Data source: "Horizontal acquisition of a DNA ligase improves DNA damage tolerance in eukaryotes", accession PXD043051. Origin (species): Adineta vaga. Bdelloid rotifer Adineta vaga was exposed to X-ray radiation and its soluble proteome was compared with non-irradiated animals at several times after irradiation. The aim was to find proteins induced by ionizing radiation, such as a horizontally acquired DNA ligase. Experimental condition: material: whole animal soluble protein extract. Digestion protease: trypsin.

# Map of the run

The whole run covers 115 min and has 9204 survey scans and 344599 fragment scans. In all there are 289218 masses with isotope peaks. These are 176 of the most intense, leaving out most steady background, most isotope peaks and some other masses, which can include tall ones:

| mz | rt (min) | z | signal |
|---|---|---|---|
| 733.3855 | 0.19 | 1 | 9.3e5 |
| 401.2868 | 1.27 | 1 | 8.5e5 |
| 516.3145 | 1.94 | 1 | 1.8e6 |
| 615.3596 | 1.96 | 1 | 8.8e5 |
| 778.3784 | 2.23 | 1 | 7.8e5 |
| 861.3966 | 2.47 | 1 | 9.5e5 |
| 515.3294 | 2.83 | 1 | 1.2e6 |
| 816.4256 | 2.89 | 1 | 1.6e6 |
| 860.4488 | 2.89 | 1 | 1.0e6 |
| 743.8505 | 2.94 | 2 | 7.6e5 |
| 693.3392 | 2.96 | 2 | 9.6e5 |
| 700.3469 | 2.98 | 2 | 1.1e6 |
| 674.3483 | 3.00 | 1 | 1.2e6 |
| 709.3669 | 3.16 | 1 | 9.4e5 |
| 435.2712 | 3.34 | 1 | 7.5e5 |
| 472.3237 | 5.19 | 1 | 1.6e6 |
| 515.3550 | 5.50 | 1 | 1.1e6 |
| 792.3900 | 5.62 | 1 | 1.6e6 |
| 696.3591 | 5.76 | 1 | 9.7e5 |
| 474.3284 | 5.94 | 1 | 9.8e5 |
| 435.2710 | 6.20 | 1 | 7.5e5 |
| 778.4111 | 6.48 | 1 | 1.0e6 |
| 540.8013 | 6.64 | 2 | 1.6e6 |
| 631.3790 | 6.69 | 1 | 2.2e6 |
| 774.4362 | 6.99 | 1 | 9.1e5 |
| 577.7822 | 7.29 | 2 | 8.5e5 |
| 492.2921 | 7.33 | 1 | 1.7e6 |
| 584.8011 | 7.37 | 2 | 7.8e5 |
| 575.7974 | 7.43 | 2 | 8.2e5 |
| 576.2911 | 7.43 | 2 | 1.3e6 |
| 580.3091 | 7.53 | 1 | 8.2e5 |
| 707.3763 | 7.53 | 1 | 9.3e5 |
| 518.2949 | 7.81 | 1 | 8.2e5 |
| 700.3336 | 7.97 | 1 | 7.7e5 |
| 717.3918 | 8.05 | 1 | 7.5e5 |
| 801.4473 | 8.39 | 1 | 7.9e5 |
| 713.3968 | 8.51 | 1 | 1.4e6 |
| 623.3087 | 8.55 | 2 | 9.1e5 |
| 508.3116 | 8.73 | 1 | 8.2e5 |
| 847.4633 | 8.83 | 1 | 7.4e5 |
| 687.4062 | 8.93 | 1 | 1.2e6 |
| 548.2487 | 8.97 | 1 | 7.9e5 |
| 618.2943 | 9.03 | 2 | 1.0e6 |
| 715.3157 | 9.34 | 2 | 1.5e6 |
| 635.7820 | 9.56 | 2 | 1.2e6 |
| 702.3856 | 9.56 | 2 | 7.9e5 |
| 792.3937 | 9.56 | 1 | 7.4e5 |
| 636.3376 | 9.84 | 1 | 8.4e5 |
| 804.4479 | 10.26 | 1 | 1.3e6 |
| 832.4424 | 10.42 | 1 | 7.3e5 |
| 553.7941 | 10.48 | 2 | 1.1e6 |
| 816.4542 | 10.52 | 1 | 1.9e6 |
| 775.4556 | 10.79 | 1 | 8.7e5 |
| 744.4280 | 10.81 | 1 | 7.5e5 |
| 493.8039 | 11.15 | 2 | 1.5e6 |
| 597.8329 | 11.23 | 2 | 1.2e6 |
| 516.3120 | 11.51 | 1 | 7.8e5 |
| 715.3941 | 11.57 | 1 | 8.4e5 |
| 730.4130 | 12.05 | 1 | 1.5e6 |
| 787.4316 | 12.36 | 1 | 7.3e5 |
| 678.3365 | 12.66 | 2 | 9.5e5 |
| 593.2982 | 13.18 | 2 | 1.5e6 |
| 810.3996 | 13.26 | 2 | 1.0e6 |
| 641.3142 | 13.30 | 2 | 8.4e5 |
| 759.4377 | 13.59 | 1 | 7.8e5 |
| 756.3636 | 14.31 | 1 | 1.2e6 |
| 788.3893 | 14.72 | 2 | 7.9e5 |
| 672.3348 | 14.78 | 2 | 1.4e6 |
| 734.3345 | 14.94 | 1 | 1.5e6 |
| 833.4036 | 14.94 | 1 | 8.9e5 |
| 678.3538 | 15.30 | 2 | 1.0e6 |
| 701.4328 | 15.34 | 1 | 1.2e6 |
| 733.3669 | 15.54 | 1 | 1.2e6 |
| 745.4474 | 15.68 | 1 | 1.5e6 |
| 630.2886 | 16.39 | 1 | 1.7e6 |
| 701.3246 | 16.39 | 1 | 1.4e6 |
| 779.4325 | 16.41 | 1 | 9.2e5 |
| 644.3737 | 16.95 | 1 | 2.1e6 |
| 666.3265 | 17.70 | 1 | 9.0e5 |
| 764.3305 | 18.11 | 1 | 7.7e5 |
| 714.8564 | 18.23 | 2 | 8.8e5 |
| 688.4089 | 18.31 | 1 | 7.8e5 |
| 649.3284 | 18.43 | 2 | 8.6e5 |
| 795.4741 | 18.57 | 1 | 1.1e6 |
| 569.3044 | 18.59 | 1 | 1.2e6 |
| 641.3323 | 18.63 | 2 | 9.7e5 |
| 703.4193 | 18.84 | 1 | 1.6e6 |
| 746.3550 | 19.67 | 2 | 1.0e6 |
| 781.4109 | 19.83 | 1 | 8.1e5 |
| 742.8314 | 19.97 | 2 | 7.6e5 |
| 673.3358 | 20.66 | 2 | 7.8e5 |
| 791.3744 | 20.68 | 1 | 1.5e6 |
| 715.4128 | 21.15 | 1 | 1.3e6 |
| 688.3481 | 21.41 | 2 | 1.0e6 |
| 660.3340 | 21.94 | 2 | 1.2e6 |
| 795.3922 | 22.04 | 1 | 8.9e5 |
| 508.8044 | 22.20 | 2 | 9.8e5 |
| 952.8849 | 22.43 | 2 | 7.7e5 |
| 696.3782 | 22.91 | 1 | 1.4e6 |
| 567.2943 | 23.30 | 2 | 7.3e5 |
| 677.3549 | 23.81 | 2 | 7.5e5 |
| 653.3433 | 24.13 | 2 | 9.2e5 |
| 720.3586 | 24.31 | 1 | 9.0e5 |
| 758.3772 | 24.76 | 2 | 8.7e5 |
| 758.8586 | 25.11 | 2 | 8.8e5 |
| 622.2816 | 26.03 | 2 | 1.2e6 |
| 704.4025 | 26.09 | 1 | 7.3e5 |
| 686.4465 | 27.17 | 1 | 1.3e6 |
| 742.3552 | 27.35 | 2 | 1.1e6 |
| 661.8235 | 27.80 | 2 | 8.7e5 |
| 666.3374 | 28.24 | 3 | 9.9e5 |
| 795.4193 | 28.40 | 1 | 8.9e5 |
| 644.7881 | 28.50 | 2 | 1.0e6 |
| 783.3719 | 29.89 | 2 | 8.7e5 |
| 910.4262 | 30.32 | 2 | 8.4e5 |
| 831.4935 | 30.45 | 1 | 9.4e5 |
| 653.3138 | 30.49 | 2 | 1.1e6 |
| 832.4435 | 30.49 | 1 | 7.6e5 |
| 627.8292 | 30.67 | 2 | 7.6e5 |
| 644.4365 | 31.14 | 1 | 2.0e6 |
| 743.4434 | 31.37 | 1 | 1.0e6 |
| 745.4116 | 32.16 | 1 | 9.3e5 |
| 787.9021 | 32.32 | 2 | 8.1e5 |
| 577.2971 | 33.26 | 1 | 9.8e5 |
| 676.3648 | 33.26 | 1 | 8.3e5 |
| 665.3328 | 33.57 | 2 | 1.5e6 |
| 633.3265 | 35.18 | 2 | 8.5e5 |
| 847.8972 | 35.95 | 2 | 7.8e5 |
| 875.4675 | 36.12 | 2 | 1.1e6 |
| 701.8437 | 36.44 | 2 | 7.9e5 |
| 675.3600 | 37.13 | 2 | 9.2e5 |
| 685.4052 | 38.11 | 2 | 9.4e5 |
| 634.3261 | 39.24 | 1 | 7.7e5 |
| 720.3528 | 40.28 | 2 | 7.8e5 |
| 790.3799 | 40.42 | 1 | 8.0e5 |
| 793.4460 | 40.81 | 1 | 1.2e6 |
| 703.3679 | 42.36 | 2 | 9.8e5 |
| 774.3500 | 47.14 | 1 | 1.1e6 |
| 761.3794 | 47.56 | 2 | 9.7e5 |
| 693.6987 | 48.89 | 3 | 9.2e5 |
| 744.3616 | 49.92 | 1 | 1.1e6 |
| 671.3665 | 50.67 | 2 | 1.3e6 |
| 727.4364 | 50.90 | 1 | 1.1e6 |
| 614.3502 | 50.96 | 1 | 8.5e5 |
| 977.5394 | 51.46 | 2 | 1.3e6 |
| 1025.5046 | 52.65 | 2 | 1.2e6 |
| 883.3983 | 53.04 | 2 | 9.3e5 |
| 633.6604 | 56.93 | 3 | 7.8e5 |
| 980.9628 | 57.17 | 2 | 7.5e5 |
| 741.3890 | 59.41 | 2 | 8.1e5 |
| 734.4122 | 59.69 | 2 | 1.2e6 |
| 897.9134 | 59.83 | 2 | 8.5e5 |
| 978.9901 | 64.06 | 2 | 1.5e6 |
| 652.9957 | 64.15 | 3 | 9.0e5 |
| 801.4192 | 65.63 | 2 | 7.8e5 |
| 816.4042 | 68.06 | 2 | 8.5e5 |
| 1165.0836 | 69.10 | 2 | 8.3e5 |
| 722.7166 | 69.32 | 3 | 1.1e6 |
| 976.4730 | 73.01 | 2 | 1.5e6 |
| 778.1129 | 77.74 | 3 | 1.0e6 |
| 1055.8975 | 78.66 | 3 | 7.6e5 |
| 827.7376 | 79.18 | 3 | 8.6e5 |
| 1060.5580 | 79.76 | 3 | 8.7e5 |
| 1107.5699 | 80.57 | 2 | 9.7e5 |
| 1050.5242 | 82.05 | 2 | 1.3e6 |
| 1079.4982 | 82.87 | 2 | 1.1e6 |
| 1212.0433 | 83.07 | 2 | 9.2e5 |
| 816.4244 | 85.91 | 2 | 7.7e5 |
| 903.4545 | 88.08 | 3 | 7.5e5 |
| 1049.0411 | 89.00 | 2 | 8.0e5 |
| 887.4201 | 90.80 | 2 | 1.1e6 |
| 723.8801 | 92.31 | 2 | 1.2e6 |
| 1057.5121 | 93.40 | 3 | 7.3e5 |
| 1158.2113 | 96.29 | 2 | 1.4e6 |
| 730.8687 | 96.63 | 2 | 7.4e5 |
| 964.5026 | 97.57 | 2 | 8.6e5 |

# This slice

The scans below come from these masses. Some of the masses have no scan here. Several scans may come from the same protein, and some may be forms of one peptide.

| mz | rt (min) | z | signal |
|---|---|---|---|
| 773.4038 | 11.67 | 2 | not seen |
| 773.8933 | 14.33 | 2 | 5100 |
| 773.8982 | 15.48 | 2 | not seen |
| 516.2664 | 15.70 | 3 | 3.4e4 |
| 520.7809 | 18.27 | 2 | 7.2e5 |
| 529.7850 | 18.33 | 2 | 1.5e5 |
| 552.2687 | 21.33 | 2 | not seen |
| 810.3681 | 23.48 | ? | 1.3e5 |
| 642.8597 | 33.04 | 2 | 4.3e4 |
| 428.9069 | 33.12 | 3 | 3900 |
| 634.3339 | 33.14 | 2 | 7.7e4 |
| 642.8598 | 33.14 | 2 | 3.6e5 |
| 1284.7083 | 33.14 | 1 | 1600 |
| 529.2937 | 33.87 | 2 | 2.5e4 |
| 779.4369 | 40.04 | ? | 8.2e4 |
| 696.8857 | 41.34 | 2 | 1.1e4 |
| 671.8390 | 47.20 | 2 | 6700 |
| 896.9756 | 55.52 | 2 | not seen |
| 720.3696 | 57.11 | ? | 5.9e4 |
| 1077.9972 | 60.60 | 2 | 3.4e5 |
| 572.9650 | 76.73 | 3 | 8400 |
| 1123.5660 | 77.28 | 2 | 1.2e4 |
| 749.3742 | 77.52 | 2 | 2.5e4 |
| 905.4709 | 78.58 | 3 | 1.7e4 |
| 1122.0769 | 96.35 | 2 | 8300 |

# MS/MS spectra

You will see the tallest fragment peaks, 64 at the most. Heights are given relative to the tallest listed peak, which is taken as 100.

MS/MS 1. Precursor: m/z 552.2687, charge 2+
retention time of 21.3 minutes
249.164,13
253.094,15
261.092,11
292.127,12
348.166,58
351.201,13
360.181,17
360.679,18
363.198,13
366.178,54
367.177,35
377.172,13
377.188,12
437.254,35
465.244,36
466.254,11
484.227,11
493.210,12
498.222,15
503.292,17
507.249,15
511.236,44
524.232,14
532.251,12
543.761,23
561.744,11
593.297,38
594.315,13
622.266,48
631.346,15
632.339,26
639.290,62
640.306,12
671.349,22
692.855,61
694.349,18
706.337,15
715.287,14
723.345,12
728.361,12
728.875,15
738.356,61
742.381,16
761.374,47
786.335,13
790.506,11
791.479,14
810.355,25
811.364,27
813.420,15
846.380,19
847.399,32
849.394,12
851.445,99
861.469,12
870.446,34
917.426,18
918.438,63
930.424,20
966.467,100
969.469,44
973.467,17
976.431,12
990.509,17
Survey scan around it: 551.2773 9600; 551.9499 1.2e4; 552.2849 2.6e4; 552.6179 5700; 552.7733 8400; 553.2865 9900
Identified fragments: y3+ +GFK = 351.20 | y4+ +C[Carbamidomethyl] = 511.24 | y5+ +Q = 639.29 | y6+ +V = 738.36 | y7+ +L = 851.45 | y8+ +D = 966.47 | b2+ +HD = 253.09 | b3+ +L = 366.18 | b4+ +V = 465.24 | b5+ +Q = 593.30 | b6++ +C[Carbamidomethyl] = 377.17 | b7+ +G = 810.36 | y5-NH3+ = 622.27 | b3-H2O+ = 348.17 | p-NH3++ = 543.76
Sequences that fit:
#1 HDLVQC[Carbamidomethyl]GFK (99%)

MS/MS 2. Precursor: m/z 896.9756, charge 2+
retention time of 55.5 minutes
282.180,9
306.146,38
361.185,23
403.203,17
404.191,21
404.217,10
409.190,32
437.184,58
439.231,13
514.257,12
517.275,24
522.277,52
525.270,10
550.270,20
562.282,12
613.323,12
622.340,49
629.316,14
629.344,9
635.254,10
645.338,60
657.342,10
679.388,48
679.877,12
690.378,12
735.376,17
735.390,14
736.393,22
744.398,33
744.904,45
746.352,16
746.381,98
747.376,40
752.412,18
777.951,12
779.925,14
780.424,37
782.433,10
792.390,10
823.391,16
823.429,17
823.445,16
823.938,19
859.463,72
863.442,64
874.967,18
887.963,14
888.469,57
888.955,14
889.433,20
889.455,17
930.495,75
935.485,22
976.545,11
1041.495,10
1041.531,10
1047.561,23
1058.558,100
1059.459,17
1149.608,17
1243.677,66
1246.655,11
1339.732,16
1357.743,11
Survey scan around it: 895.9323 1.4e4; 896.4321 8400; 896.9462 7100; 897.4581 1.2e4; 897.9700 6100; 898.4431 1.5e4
Identified fragments: y3+ +NDR = 404.19 | y4+ +L = 517.28 | y5+ +Q = 645.34 | y6+ +T = 746.38 | y7+ +I = 859.46 | y8+ +A = 930.50 | y9+ +Q = 1058.56 | y10+ +K[Carbamidomethyl] = 1243.68 | y10++ = 622.34 | y12++ +MI = 744.40 | y13++ +A = 779.93 | y14++ +S = 823.45 | b3+ +FSA = 306.15 | b4+ +M = 437.18 | b5+ +I = 550.27 | b6+ +K[Carbamidomethyl] = 735.39 | b7+ +Q = 863.44 | b9+ +AI = 1047.56 | b13++ = 752.41 | y9-NH3+ = 1041.53 | y11-NH3+ = 1339.73 | a4+ = 409.19 | a5+ = 522.28 | p-H2O++ = 887.96 | p-NH3++ = 888.47 | int(SAMI) = 403.20 | y12++ iso1 = 744.90
Sequences that fit:
#1 FSAMIK[Carbamidomethyl]QAITQLNDR (90%)

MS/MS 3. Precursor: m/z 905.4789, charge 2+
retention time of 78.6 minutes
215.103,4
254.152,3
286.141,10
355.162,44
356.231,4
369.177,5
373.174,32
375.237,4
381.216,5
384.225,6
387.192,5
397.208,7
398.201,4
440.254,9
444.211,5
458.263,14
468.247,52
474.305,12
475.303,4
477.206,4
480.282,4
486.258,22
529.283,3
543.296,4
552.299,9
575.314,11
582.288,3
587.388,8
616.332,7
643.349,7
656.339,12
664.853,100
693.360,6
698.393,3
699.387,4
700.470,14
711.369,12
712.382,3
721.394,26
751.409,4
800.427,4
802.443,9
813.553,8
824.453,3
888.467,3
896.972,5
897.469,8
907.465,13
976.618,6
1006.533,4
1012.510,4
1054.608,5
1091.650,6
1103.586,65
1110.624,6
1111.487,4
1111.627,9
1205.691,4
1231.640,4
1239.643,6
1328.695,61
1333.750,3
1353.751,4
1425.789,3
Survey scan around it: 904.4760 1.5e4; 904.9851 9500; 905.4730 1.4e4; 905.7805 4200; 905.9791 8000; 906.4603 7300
Identified fragments: y4+ = 474.31 | y5+ +L = 587.39 | y6+ +L = 700.47 | y7+ +I = 813.55 | y8+ +Y = 976.62 | y9+ +D = 1091.65 | y10+ +N = 1205.69 | y11+ +Q = 1333.75 | b4+ = 477.21 | y13-NH3++ = 751.41 | p-NH3++ = 896.97 | p-NH3++ iso1 = 897.47
Sequences that fit:
#1 YQGQQNDYILLSLVR (90%)

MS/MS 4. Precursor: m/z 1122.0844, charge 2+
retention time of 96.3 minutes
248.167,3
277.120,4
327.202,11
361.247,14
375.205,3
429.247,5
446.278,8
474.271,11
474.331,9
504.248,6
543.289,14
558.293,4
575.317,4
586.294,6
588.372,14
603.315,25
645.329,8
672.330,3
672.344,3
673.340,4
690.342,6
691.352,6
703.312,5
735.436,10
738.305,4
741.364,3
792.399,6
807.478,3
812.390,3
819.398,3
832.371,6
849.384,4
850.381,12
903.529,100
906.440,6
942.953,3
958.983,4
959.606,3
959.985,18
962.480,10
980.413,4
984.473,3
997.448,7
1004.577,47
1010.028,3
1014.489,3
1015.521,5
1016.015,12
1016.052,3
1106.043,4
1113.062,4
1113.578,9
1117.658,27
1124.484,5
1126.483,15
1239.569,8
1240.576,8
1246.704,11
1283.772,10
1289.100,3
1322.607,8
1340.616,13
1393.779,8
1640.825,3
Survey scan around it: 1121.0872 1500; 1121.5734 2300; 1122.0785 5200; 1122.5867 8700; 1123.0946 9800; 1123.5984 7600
Identified fragments: y3+ +LTK = 361.25 | y4+ +I = 474.33 | y5+ +N = 588.37 | y6+ +F = 735.44 | y8+ +PA = 903.53 | y9+ +T = 1004.58 | y10+ +L = 1117.66 | y11+ +E = 1246.70 | y12+ +F = 1393.78 | y14+ +SC[Carbamidomethyl] = 1640.83 | y16++ +FE = 958.98 | y17++ +L = 1015.52 | b3+ +VNL = 327.20 | b4+ +F = 474.27 | b5+ +E = 603.32 | b6+ +S = 690.34 | b7+ +C[Carbamidomethyl] = 850.38 | b8+ +F = 997.45 | b9+ +E = 1126.48 | b10+ +L = 1239.57 | b11+ +T = 1340.62 | b5-NH3+ = 586.29 | b6-H2O+ = 672.33 | b7-H2O+ = 832.37 | b8-NH3+ = 980.41 | b11-H2O+ = 1322.61 | a4+ = 446.28 | a5+ = 575.32 | p-H2O++ = 1113.06 | p-NH3++ = 1113.58 | int(FE) = 277.12 | int(NLF) = 375.21 | int(NLFE) = 504.25 | int(PAFNI) = 543.29 | y17++ iso1 = 1016.02 | b10+ iso1 = 1240.58
Sequences that fit:
#1 VNLFESC[Carbamidomethyl]FELTPAFNILTK (99%)

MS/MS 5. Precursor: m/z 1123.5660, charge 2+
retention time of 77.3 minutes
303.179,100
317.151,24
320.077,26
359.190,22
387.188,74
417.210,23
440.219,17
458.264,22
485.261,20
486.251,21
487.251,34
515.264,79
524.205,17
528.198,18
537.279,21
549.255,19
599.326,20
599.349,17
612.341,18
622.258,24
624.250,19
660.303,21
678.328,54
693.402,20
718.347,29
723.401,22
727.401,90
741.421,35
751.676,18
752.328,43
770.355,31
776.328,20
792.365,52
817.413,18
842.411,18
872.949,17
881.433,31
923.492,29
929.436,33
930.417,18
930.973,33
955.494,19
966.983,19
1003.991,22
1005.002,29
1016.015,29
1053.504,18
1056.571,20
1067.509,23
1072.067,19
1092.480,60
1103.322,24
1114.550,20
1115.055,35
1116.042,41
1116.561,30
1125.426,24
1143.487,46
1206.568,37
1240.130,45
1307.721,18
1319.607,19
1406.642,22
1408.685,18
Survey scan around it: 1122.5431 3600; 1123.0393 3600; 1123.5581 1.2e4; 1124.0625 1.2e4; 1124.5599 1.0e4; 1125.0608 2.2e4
Identified fragments: y2+ +QR = 303.18 | y4+ +PD = 515.26 | y5+ +Y = 678.33 | y6+ +N = 792.37 | y7+ +H = 929.44 | y8+ +Y = 1092.48 | y10+ +NI = 1319.61 | y10++ = 660.30 | y11+ +S = 1406.64 | b4+ = 387.19 | b5+ +V = 486.25 | b7+ +QI = 727.40 | a5+ = 458.26 | p-H2O++ = 1114.55 | p-NH3++ = 1115.06
Sequences that fit:
#1 TDVAVQIISNIYHNYPDQR (99%)

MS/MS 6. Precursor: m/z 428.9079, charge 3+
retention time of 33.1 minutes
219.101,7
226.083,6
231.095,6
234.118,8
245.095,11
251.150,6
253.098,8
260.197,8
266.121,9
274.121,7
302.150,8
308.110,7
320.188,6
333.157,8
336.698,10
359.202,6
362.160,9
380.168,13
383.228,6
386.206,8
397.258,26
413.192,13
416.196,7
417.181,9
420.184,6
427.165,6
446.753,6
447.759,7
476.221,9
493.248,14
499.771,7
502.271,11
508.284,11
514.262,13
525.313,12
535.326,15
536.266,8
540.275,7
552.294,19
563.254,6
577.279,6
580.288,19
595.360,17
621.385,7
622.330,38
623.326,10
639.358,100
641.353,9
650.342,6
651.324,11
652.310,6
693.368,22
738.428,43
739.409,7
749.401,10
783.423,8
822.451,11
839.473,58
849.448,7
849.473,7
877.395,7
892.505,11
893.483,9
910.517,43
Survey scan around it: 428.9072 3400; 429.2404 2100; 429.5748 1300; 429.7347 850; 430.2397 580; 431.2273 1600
Identified fragments: y2+ +LK = 260.20 | y3+ +H = 397.26 | y4+ +Q = 525.31 | y5+ +N = 639.36 | y5++ = 320.19 | y6+ +V = 738.43 | y7+ +T = 839.47 | y8+ +A = 910.52 | y4-NH3+ = 508.28 | y5-NH3+ = 622.33 | y7-NH3+ = 822.45 | y8-H2O+ = 892.51 | y8-NH3+ = 893.48 | y8-H2O++ = 446.75 | int(HL) = 251.15 | int(NFA) = 333.16 | int(NQH) = 380.17 | int(ATVN) = 386.21
Sequences that fit:
#1 INFATVNQHLK (99%)

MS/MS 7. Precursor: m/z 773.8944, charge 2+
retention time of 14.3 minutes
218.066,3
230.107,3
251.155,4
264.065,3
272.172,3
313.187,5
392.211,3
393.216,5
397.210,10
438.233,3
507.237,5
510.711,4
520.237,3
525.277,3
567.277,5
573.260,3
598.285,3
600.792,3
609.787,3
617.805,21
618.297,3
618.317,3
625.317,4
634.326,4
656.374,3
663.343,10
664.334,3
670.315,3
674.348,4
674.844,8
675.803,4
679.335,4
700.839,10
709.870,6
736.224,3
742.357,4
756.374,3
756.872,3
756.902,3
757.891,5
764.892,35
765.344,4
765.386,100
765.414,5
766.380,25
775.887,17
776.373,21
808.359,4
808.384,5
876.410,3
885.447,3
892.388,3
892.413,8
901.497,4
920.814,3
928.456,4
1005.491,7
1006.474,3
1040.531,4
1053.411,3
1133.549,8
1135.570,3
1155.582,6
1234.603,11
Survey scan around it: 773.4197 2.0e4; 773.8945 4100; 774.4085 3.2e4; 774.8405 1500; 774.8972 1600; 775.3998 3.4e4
Identified fragments: y4+ = 392.21 | y5+ +N[Deamidated] = 507.24 | y6+ +R = 663.34 | y8+ +ND = 892.41 | y9+ +L = 1005.49 | y10+ +Q = 1133.55 | y10++ = 567.28 | y11+ +T = 1234.60 | y11++ = 617.81 | y12++ +I = 674.35 | y13++ +A = 709.87 | b3+ +QAI = 313.19 | b9+ = 1040.53 | b10+ +N[Deamidated] = 1155.58 | b13++ +GTS = 700.84 | b4-NH3+ = 397.21 | b5-NH3+ = 525.28 | b11-NH3++ = 598.29 | p-H2O++ = 764.89 | p-NH3++ = 765.39
Sequences that fit:
#1 QAITQLNDRN[Deamidated]GTSK (99%)

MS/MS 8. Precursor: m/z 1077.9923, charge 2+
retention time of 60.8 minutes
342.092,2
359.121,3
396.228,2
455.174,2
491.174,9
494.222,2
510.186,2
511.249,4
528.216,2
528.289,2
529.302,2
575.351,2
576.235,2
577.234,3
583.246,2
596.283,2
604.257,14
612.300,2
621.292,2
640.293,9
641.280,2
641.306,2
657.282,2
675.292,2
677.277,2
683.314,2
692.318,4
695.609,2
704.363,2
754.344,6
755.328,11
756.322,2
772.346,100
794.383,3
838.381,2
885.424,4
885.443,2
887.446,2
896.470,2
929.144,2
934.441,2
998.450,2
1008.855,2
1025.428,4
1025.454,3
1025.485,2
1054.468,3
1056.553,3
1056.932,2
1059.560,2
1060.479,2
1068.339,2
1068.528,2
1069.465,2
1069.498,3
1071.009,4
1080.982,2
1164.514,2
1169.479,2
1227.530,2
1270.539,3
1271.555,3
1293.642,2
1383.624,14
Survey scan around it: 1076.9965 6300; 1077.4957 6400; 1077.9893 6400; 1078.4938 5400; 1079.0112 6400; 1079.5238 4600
Identified fragments: y4+ = 491.17 | y5+ +L = 604.26 | y6+ +A = 675.29 | y7+ +P = 772.35 | y8+ +I = 885.42 | b7+ = 794.38 | b9+ +EM = 1054.47 | b10+ +D = 1169.48 | b11+ +T = 1270.54 | b12+ +I = 1383.62 | b12++ = 692.32 | y3-H2O+ = 359.12 | y6-H2O+ = 657.28 | y7-H2O+ = 754.34 | y7-NH3+ = 755.33 | y18-H2O++ = 1025.45 | b10-H2O++ = 576.24 | b12-H2O++ = 683.31 | p-NH3++ = 1069.47 | int(PALN) = 396.23 | int(PALND) = 511.25 | int(PALNDE) = 640.29
Sequences that fit:
#1 SVLHQDNEMDTIPALNDEN (90%)

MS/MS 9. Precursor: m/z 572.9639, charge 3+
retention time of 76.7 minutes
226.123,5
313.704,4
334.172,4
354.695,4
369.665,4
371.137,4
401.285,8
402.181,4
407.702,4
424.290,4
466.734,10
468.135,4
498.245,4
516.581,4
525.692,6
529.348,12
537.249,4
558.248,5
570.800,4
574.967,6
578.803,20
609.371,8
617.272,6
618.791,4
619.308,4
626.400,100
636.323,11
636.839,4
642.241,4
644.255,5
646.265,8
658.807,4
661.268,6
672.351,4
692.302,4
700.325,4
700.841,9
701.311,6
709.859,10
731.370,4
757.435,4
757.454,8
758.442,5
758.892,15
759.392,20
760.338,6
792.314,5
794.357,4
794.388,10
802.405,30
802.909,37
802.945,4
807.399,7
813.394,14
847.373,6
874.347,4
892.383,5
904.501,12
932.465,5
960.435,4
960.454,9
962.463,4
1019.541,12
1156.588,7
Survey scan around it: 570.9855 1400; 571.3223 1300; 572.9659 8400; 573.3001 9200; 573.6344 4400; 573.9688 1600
Identified fragments: y3+ +LLR = 401.29 | y4+ +Q = 529.35 | y5+ +P = 626.40 | y5++ = 313.70 | y6+ +M = 757.44 | y7+ +F = 904.50 | y8+ +D = 1019.54 | y9+ +H = 1156.59 | y9++ = 578.80 | y12++ +VFN = 758.89 | y13++ +S = 802.41 | b7+ = 813.39 | b8+ +F = 960.45 | b11++ +MPQ = 658.81 | y5-NH3+ = 609.37 | y11-NH3++ = 700.84 | b9-H2O++ = 537.25 | a8+ = 932.47 | int(VFNH) = 498.25 | y12++ iso1 = 759.39 | y13++ iso1 = 802.91
Sequences that fit:
#1 LSVFNHDFMPQLLR (90%)

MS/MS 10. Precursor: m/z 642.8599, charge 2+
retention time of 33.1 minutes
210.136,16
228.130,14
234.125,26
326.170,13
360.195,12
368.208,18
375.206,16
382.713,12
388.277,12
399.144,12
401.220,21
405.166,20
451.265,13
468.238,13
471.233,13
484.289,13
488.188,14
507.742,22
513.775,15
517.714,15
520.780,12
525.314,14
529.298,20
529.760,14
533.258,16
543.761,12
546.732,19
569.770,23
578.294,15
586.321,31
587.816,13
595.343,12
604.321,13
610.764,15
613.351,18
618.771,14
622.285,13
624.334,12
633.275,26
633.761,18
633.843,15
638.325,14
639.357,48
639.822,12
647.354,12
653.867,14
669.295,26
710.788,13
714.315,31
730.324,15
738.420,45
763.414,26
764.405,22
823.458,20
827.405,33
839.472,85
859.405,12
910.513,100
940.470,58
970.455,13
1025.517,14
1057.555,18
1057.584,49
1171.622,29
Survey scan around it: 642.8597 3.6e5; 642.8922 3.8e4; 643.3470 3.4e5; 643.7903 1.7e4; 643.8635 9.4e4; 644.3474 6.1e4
Same neutral mass as scan 6, in a different charge state and at about the same time. The peaks in common include that scan's y4+, y5+, y6+, y7+ and y8+.
Identified fragments: y4+ = 525.31 | y5+ +N = 639.36 | y6+ +V = 738.42 | y7+ +T = 839.47 | y8+ +A = 910.51 | y9+ +F = 1057.58 | y9++ = 529.30 | y10+ +N = 1171.62 | y10++ = 586.32 | b2+ +IN = 228.13 | b3+ +F = 375.21 | b9+ = 1025.52 | y9-NH3++ = 520.78 | p-H2O++ = 633.84
Sequences that fit:
#1 INFATVNQHLK (99%)

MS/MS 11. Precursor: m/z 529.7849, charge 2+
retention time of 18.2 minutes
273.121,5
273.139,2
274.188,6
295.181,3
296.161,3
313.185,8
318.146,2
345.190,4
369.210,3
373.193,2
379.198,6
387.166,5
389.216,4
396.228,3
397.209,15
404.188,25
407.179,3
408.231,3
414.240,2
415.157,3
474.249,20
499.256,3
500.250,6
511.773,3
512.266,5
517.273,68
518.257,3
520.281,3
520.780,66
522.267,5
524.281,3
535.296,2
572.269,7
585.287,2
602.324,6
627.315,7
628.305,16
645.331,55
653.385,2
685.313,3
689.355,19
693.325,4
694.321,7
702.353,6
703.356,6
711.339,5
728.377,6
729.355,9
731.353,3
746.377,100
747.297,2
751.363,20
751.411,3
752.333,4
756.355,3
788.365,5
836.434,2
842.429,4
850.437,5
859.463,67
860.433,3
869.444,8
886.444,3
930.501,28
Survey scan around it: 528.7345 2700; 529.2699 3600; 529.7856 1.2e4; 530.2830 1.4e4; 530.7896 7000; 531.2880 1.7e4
Relative to scan 2, the neutral mass is about 734.38 Da lighter. Recurring here: that scan's y3+, y4+, y5+, y6+, y7+ and y8+. Shifted by that mass: scan 2's b9+ to 313.19 (b3+ here).
Identified fragments: y3+ +NDR = 404.19 | y4+ +L = 517.27 | y5+ +Q = 645.33 | y6+ +T = 746.38 | y7+ +I = 859.46 | y8+ +A = 930.50 | b3+ +QAI = 313.19 | y2-NH3+ = 273.12 | y3-NH3+ = 387.17 | y4-NH3+ = 500.25 | y5-H2O+ = 627.32 | y5-NH3+ = 628.31 | y6-NH3+ = 729.36 | y7-NH3+ = 842.43 | b3-NH3+ = 296.16 | b4-H2O+ = 396.23 | b4-NH3+ = 397.21 | b5-H2O+ = 524.28 | b7-H2O+ = 751.41 | p-H2O++ = 520.78
Sequences that fit:
#1 QAITQLNDR (99%)

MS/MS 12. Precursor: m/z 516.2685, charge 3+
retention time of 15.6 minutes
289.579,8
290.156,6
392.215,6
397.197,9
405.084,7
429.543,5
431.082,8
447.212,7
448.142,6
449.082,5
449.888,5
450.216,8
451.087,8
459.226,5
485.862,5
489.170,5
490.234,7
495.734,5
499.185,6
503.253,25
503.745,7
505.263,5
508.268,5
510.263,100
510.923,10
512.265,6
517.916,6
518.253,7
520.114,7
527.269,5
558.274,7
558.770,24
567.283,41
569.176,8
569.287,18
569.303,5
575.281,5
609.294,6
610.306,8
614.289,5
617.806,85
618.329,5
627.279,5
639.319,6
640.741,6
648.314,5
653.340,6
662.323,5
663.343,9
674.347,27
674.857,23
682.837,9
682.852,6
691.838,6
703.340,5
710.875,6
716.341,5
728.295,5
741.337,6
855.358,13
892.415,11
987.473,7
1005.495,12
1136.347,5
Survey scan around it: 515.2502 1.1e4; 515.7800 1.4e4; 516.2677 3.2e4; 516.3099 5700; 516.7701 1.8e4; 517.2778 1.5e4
The same neutral mass as scan 7, at another charge. Shared peaks include scan 7's y4+, y6+, y8+, y9+, y10++, y11++ and y12++.
Identified fragments: y4+ = 392.22 | y6+ +RN[Deamidated] = 663.34 | y8+ +ND = 892.42 | y9+ +L = 1005.50 | y9++ = 503.25 | y10++ +Q = 567.28 | y11++ +T = 617.81 | y12++ +I = 674.35 | y10-H2O++ = 558.27 | y10-NH3++ = 558.77 | y11-NH3++ = 609.29 | b9-NH3++ = 512.27 | b10-H2O++ = 569.29 | b13-H2O++ = 691.84 | p-H2O+++ = 510.26
Sequences that fit:
#1 QAITQLNDRN[Deamidated]GTSK (98%)

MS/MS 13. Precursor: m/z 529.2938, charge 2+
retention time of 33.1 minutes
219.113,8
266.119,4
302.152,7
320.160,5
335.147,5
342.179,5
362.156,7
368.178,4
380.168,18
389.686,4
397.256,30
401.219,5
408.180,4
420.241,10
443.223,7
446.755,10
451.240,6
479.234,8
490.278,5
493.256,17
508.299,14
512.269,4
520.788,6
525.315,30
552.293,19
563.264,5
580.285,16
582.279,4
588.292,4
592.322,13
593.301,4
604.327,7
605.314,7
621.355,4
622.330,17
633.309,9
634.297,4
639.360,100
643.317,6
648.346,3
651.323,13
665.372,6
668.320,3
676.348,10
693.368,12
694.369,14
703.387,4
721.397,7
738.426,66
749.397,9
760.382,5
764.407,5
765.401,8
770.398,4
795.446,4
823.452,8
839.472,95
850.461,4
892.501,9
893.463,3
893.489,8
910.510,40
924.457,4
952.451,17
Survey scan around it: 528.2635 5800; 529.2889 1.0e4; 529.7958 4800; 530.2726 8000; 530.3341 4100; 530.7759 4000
Against scan 6, this peptide measures about 227.13 Da lighter. Shared peaks include scan 6's y3+, y4+, y5+, y6+, y7+ and y8+.
Identified fragments: y3+ +HLK = 397.26 | y4+ +Q = 525.32 | y5+ +N = 639.36 | y6+ +V = 738.43 | y7+ +T = 839.47 | y7++ = 420.24 | y8+ +A = 910.51 | b2+ +FA = 219.11 | b3+ +T = 320.16 | y5-NH3+ = 622.33 | y6-NH3+ = 721.40 | y8-H2O+ = 892.50 | y8-NH3+ = 893.49 | y8-H2O++ = 446.76 | b3-H2O+ = 302.15 | b4-H2O+ = 401.22 | b6-H2O+ = 643.32 | b8-H2O+ = 893.46 | int(VNQ) = 342.18 | int(NQH) = 380.17 | int(TVNQ) = 443.22 | int(VNQH) = 479.23 | int(NQHL) = 493.26
Sequences that fit:
#1 FATVNQHLK (99%)

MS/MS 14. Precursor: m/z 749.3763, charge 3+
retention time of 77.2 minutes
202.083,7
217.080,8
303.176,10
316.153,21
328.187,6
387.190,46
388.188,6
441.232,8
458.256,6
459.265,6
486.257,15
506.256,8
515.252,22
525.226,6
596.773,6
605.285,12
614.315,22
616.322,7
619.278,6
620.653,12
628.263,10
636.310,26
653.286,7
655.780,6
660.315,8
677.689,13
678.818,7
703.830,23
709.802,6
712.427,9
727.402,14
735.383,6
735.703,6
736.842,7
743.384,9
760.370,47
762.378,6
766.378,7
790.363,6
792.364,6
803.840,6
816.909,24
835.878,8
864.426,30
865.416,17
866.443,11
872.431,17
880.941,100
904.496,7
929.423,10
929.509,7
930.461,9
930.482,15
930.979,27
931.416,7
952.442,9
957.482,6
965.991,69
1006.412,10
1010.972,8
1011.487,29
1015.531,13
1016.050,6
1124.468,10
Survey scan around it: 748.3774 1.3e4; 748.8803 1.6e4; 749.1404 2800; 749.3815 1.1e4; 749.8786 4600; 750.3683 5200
The same neutral mass as scan 5, in a different charge state and at about the same time. The peaks in common include that scan's b4+, b5+, b7+, y2+, y4+, y6+, y7+ and y10++.
Identified fragments: y2+ +QR = 303.18 | y4+ +PD = 515.25 | y6+ +NY = 792.36 | y7+ +H = 929.42 | y10++ +NIY = 660.32 | y11++ +S = 703.83 | y12++ +I = 760.37 | y13++ +I = 816.91 | y14++ +Q = 880.94 | y15++ +V = 930.48 | y16++ +A = 965.99 | y17++ +V = 1015.53 | b2+ +TD = 217.08 | b3+ +V = 316.15 | b4+ +A = 387.19 | b5+ +V = 486.26 | b6+ +Q = 614.32 | b7+ +I = 727.40 | b15++ = 866.44 | y14-NH3++ = 872.43 | y16-NH3++ = 957.48 | p-H2O+++ = 743.38 | int(SN) = 202.08 | y15++ iso1 = 930.98
Sequences that fit:
#1 TDVAVQIISNIYHNYPDQR (99%)

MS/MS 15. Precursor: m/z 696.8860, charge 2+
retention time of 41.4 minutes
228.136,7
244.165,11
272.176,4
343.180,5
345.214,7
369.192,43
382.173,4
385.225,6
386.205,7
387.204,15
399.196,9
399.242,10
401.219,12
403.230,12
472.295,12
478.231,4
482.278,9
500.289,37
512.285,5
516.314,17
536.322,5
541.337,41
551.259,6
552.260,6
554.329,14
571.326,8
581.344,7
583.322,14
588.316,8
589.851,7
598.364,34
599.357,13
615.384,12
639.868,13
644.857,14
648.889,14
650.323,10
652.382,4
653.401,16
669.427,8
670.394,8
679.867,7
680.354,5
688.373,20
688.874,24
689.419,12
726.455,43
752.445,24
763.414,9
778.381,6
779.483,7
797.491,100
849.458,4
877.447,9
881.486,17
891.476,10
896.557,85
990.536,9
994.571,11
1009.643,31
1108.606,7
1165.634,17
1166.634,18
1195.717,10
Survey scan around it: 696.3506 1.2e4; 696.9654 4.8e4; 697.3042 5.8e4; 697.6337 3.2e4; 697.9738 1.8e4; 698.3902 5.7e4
Identified fragments: y3+ +QQK = 403.23 | y4+ +L = 516.31 | y5+ +V = 615.38 | y6+ +H = 752.45 | y7+ +E = 881.49 | y8+ +L = 994.57 | y9+ +N = 1108.61 | y10+ +G = 1165.63 | y10++ = 583.32 | y11++ +L = 639.87 | b2+ +NL = 228.14 | b4+ +GN = 399.20 | b5+ +L = 512.29 | b7+ +EH = 778.38 | b8+ +V = 877.45 | b9+ +L = 990.54 | y3-NH3+ = 386.21 | y5-NH3+ = 598.36 | b4-NH3+ = 382.17 | a8+ = 849.46 | p-NH3++ = 688.37 | p-NH3++ iso1 = 688.87 | y10+ iso1 = 1166.63
Sequences that fit:
#1 NLGNLEHVLQQK (99%)

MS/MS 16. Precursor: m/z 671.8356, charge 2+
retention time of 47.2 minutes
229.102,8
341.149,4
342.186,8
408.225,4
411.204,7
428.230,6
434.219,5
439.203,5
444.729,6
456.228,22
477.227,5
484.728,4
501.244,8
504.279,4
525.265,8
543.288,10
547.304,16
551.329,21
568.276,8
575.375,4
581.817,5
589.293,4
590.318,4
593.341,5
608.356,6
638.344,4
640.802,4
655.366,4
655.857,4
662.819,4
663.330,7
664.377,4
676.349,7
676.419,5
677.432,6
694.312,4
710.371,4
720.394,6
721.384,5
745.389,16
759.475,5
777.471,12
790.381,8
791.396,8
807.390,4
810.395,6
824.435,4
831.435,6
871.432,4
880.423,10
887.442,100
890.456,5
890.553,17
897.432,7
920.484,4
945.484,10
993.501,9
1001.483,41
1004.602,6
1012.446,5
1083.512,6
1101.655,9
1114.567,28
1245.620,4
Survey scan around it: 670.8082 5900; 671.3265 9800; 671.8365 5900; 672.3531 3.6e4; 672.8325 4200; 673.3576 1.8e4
Identified fragments: y3+ +QMR = 434.22 | y4+ +I = 547.30 | y5+ +E = 676.35 | y6+ +N = 790.38 | y7+ +P = 887.44 | y8+ +N = 1001.48 | y8++ = 501.24 | y9+ +L = 1114.57 | y10+ +M = 1245.62 | b2+ +PM = 229.10 | b3+ +L = 342.19 | b4+ +N = 456.23 | b4-NH3+ = 439.20 | a4+ = 428.23 | p-NH3++ = 663.33 | int(PNE) = 341.15
Sequences that fit:
#1 PMLNPNEIQMR (99%)

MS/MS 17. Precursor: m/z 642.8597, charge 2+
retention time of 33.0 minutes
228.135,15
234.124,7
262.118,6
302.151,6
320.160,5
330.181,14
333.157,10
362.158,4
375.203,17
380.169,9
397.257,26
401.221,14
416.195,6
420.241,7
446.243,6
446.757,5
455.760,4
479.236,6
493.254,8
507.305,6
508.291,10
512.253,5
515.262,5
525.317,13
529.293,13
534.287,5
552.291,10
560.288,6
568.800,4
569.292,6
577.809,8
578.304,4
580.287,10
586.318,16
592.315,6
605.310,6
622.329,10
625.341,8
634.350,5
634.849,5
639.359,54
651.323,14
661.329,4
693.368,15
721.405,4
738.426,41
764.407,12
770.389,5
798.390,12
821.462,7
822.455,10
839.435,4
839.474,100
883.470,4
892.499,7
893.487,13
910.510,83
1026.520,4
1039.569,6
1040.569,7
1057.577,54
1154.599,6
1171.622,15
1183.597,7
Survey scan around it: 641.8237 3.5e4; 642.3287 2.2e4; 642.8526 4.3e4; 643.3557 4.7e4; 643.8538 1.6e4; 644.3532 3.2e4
Same precursor as scan 10 and at about the same time. Shared peaks include that scan's y5+, y6+, y7+, y8+, y9+, y9++, y10+ and y10++.
Identified fragments: y3+ +HLK = 397.26 | y4+ +Q = 525.32 | y5+ +N = 639.36 | y6+ +V = 738.43 | y7+ +T = 839.47 | y7++ = 420.24 | y8+ +A = 910.51 | y8++ = 455.76 | y9+ +F = 1057.58 | y9++ = 529.29 | y10+ +N = 1171.62 | y10++ = 586.32 | b2+ +IN = 228.14 | b3+ +F = 375.20 | b4+ +A = 446.24 | y4-H2O+ = 507.31 | y4-NH3+ = 508.29 | y5-NH3+ = 622.33 | y6-NH3+ = 721.41 | y7-H2O+ = 821.46 | y7-NH3+ = 822.46 | y8-H2O+ = 892.50 | y8-NH3+ = 893.49 | y8-H2O++ = 446.76 | y9-H2O+ = 1039.57 | y10-NH3+ = 1154.60 | p-NH3++ = 634.35 | int(NF-CO) = 234.12 | int(NF) = 262.12 | int(FAT-H2O) = 302.15 | int(FAT) = 320.16 | int(NFA) = 333.16 | int(NQH) = 380.17 | int(VNQH) = 479.24 | int(NQHL) = 493.25 | p-NH3++ iso1 = 634.85 | y9-H2O+ iso1 = 1040.57
Sequences that fit:
#1 INFATVNQHLK (99%)

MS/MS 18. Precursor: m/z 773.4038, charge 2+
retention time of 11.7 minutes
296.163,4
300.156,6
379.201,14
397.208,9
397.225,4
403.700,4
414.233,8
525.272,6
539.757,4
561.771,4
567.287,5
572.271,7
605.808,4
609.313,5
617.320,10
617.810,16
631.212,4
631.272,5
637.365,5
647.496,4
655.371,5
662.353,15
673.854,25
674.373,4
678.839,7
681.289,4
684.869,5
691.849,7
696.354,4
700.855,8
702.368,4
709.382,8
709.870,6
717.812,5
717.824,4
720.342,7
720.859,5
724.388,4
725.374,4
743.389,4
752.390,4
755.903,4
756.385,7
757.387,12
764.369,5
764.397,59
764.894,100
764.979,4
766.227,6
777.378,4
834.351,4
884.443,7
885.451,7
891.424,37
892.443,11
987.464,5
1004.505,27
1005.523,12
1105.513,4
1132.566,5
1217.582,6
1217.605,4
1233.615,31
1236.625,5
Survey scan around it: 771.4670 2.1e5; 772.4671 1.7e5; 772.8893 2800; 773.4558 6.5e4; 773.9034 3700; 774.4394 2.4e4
Compared with scan 7, the neutral mass is about 0.98 Da lighter. Moved by the same mass: scan 7's y6+ to 662.35, y8+ to 891.42, y9+ to 1004.51, y10+ to 1132.57, y11+ to 1233.62.
Identified fragments: y6+ = 662.35 | y7+ +D = 777.38 | y8+ +N = 891.42 | y9+ +L = 1004.51 | y10+ +Q = 1132.57 | y11+ +T = 1233.62 | y11++ = 617.32 | y12++ +I = 673.85 | y13++ +A = 709.38 | b4+ = 414.23 | b6+ +QL = 655.37 | b8+ +ND = 884.44 | y13-NH3++ = 700.86 | b3-NH3+ = 296.16 | b4-NH3+ = 397.21 | b5-NH3+ = 525.27 | b6-H2O+ = 637.37 | b7-NH3+ = 752.39 | p-H2O++ = 764.40 | p-NH3++ = 764.89 | b8+ iso1 = 885.45
Sequences that fit:
#1 QAITQLNDRNGTSK (99%)

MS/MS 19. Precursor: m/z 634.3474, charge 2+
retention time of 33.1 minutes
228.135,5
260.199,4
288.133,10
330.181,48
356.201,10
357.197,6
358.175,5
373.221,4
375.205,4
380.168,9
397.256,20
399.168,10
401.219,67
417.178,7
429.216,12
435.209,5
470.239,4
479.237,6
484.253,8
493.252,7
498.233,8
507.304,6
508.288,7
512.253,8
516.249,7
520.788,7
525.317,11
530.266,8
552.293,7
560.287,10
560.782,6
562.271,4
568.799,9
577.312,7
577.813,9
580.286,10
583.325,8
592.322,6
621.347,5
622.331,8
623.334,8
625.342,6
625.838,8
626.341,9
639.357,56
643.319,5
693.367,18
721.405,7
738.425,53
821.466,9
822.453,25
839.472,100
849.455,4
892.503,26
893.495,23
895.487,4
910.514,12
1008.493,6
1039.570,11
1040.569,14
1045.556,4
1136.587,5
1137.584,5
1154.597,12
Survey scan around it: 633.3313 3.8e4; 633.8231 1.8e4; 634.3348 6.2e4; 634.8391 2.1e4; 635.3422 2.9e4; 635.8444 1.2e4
Identified fragments: -
Sequences that fit: none found

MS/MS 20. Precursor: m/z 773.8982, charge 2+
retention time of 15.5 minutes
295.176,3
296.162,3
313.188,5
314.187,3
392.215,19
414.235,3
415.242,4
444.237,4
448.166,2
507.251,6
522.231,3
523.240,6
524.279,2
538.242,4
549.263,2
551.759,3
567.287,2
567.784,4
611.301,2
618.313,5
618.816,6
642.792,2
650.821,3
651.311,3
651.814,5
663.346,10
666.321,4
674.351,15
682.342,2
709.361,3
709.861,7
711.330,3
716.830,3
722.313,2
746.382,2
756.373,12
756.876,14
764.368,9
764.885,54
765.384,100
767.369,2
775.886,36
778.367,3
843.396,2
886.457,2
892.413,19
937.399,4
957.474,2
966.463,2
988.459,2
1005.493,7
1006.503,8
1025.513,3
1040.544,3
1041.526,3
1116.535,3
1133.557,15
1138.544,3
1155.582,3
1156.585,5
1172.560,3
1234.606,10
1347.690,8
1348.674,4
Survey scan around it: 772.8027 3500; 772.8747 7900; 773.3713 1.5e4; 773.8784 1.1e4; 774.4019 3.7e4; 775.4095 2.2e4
The same neutral mass as scan 12, at another charge and at about the same time. Recurring here: scan 12's y4+, y6+, y8+, y9+, y10++ and y12++.
Identified fragments: y4+ = 392.22 | y5+ +N[Deamidated] = 507.25 | y6+ +R = 663.35 | y7+ +D = 778.37 | y8+ +N = 892.41 | y9+ +L = 1005.49 | y10+ +Q = 1133.56 | y10++ = 567.29 | y11+ +T = 1234.61 | y12+ +I = 1347.69 | y12++ = 674.35 | y13++ +A = 709.86 | b3+ +QAI = 313.19 | b4+ +T = 414.24 | b9+ = 1040.54 | b10+ +N[Deamidated] = 1155.58 | y9-NH3+ = 988.46 | y10-NH3+ = 1116.54 | b3-H2O+ = 295.18 | b3-NH3+ = 296.16 | b5-H2O+ = 524.28 | b10-NH3+ = 1138.54 | p-H2O++ = 764.89 | p-NH3++ = 765.38 | y9+ iso1 = 1006.50
Sequences that fit:
#1 QAITQLNDRN[Deamidated]GTSK (99%)

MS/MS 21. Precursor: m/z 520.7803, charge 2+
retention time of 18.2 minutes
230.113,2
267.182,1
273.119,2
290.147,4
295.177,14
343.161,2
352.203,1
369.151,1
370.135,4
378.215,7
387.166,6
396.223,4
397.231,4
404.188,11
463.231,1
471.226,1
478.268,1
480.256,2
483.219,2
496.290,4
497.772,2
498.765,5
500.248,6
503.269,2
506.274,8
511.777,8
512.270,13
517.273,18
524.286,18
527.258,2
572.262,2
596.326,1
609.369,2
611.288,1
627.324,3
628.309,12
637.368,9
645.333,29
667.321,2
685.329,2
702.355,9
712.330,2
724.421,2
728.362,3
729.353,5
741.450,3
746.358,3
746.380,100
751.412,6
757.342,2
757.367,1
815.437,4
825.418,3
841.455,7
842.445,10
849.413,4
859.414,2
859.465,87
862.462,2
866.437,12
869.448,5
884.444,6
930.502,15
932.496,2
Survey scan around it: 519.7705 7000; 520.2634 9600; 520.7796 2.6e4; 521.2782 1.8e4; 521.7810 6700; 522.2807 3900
Identified fragments: -
Sequences that fit: not identified

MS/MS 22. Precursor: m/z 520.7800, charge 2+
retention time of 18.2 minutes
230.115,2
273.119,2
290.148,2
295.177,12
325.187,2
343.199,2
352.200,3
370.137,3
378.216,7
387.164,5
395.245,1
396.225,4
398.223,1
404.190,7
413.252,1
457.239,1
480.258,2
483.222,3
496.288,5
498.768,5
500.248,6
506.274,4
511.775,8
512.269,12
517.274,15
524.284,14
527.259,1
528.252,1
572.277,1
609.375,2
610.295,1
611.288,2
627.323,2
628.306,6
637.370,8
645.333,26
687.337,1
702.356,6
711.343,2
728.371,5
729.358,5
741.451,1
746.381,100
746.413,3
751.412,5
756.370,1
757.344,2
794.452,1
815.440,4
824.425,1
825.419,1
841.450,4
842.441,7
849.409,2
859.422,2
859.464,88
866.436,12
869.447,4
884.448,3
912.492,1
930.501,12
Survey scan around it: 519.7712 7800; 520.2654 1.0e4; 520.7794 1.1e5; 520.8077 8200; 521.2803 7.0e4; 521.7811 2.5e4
Identified fragments: -
Sequences that fit: no confident match

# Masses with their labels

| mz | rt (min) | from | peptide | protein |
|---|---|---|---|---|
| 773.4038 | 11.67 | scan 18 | QAITQLNDRNGTSK | H15 domain-containing protein (A0A813ZHA2) |
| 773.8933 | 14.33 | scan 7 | QAITQLNDRN[Deamidated]GTSK | H15 domain-containing protein (A0A813ZHA2) |
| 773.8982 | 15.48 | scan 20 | QAITQLNDRN[Deamidated]GTSK | H15 domain-containing protein (A0A813ZHA2) |
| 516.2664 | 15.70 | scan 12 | QAITQLNDRN[Deamidated]GTSK | H15 domain-containing protein (A0A813ZHA2) |
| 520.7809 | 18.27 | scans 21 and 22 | unknown | - |
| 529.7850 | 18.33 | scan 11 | QAITQLNDR | H15 domain-containing protein (A0A813ZHA2) |
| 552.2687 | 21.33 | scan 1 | HDLVQC[Carbamidomethyl]GFK | RNA helicase aquarius (A0A813S4N4) |
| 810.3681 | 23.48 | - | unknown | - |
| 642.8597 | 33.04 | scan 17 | INFATVNQHLK | H15 domain-containing protein (A0A813ZHA2) |
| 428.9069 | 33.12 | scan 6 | INFATVNQHLK | H15 domain-containing protein (A0A813ZHA2) |
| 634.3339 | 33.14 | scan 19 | unknown | - |
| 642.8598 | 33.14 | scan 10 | INFATVNQHLK | H15 domain-containing protein (A0A813ZHA2) |
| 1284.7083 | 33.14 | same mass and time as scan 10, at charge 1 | INFATVNQHLK | H15 domain-containing protein (A0A813ZHA2) |
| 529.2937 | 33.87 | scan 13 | FATVNQHLK | H15 domain-containing protein (A0A813ZHA2) |
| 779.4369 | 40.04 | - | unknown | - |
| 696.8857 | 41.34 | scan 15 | NLGNLEHVLQQK | RNA helicase aquarius (A0A813S4N4) |
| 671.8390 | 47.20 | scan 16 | PMLNPNEIQMR | MED8 |
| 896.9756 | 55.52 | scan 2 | FSAMIK[Carbamidomethyl]QAITQLNDR | H15 domain-containing protein (A0A813ZHA2) |
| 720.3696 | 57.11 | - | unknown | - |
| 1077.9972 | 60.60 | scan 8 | SVLHQDNEMDTIPALNDEN | RNA helicase aquarius (A0A813S4N4) |
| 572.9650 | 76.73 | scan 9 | LSVFNHDFMPQLLR | MED8 |
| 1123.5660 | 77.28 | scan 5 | TDVAVQIISNIYHNYPDQR | RNA helicase aquarius (A0A813S4N4) |
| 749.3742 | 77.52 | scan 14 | TDVAVQIISNIYHNYPDQR | RNA helicase aquarius (A0A813S4N4) |
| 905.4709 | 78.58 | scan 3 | YQGQQNDYILLSLVR | RNA helicase aquarius (A0A813S4N4) |
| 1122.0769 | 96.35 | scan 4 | VNLFESC[Carbamidomethyl]FELTPAFNILTK | RNA helicase aquarius (A0A813S4N4) |

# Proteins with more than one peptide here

- Scans 1, 3, 4, 5, 8, 14 and 15: 6 peptides of RNA helicase aquarius (EDS130_LOCUS12455, A0A813S4N4, Adineta ricciae). These scans cover residues 852-870, 1067-1075, 1174-1185, 1284-1298, 1328-1346 and 1552-1570 of its 1570 residues.
- Scans 2, 6, 7, 10, 11, 12, 13, 17, 18 and 20: 5 peptides of H15 domain-containing protein (EDS130_LOCUS9677, A0A813ZHA2, Adineta ricciae). These scans cover residues 46-65 and 78-88 of its 325 residues.
- Scans 9 and 16: 2 peptides of Mediator of RNA polymerase II transcription subunit 8 (MED8, A0A815MX29, Adineta ricciae). These scans cover residues 103-116 and 146-156 of its 252 residues.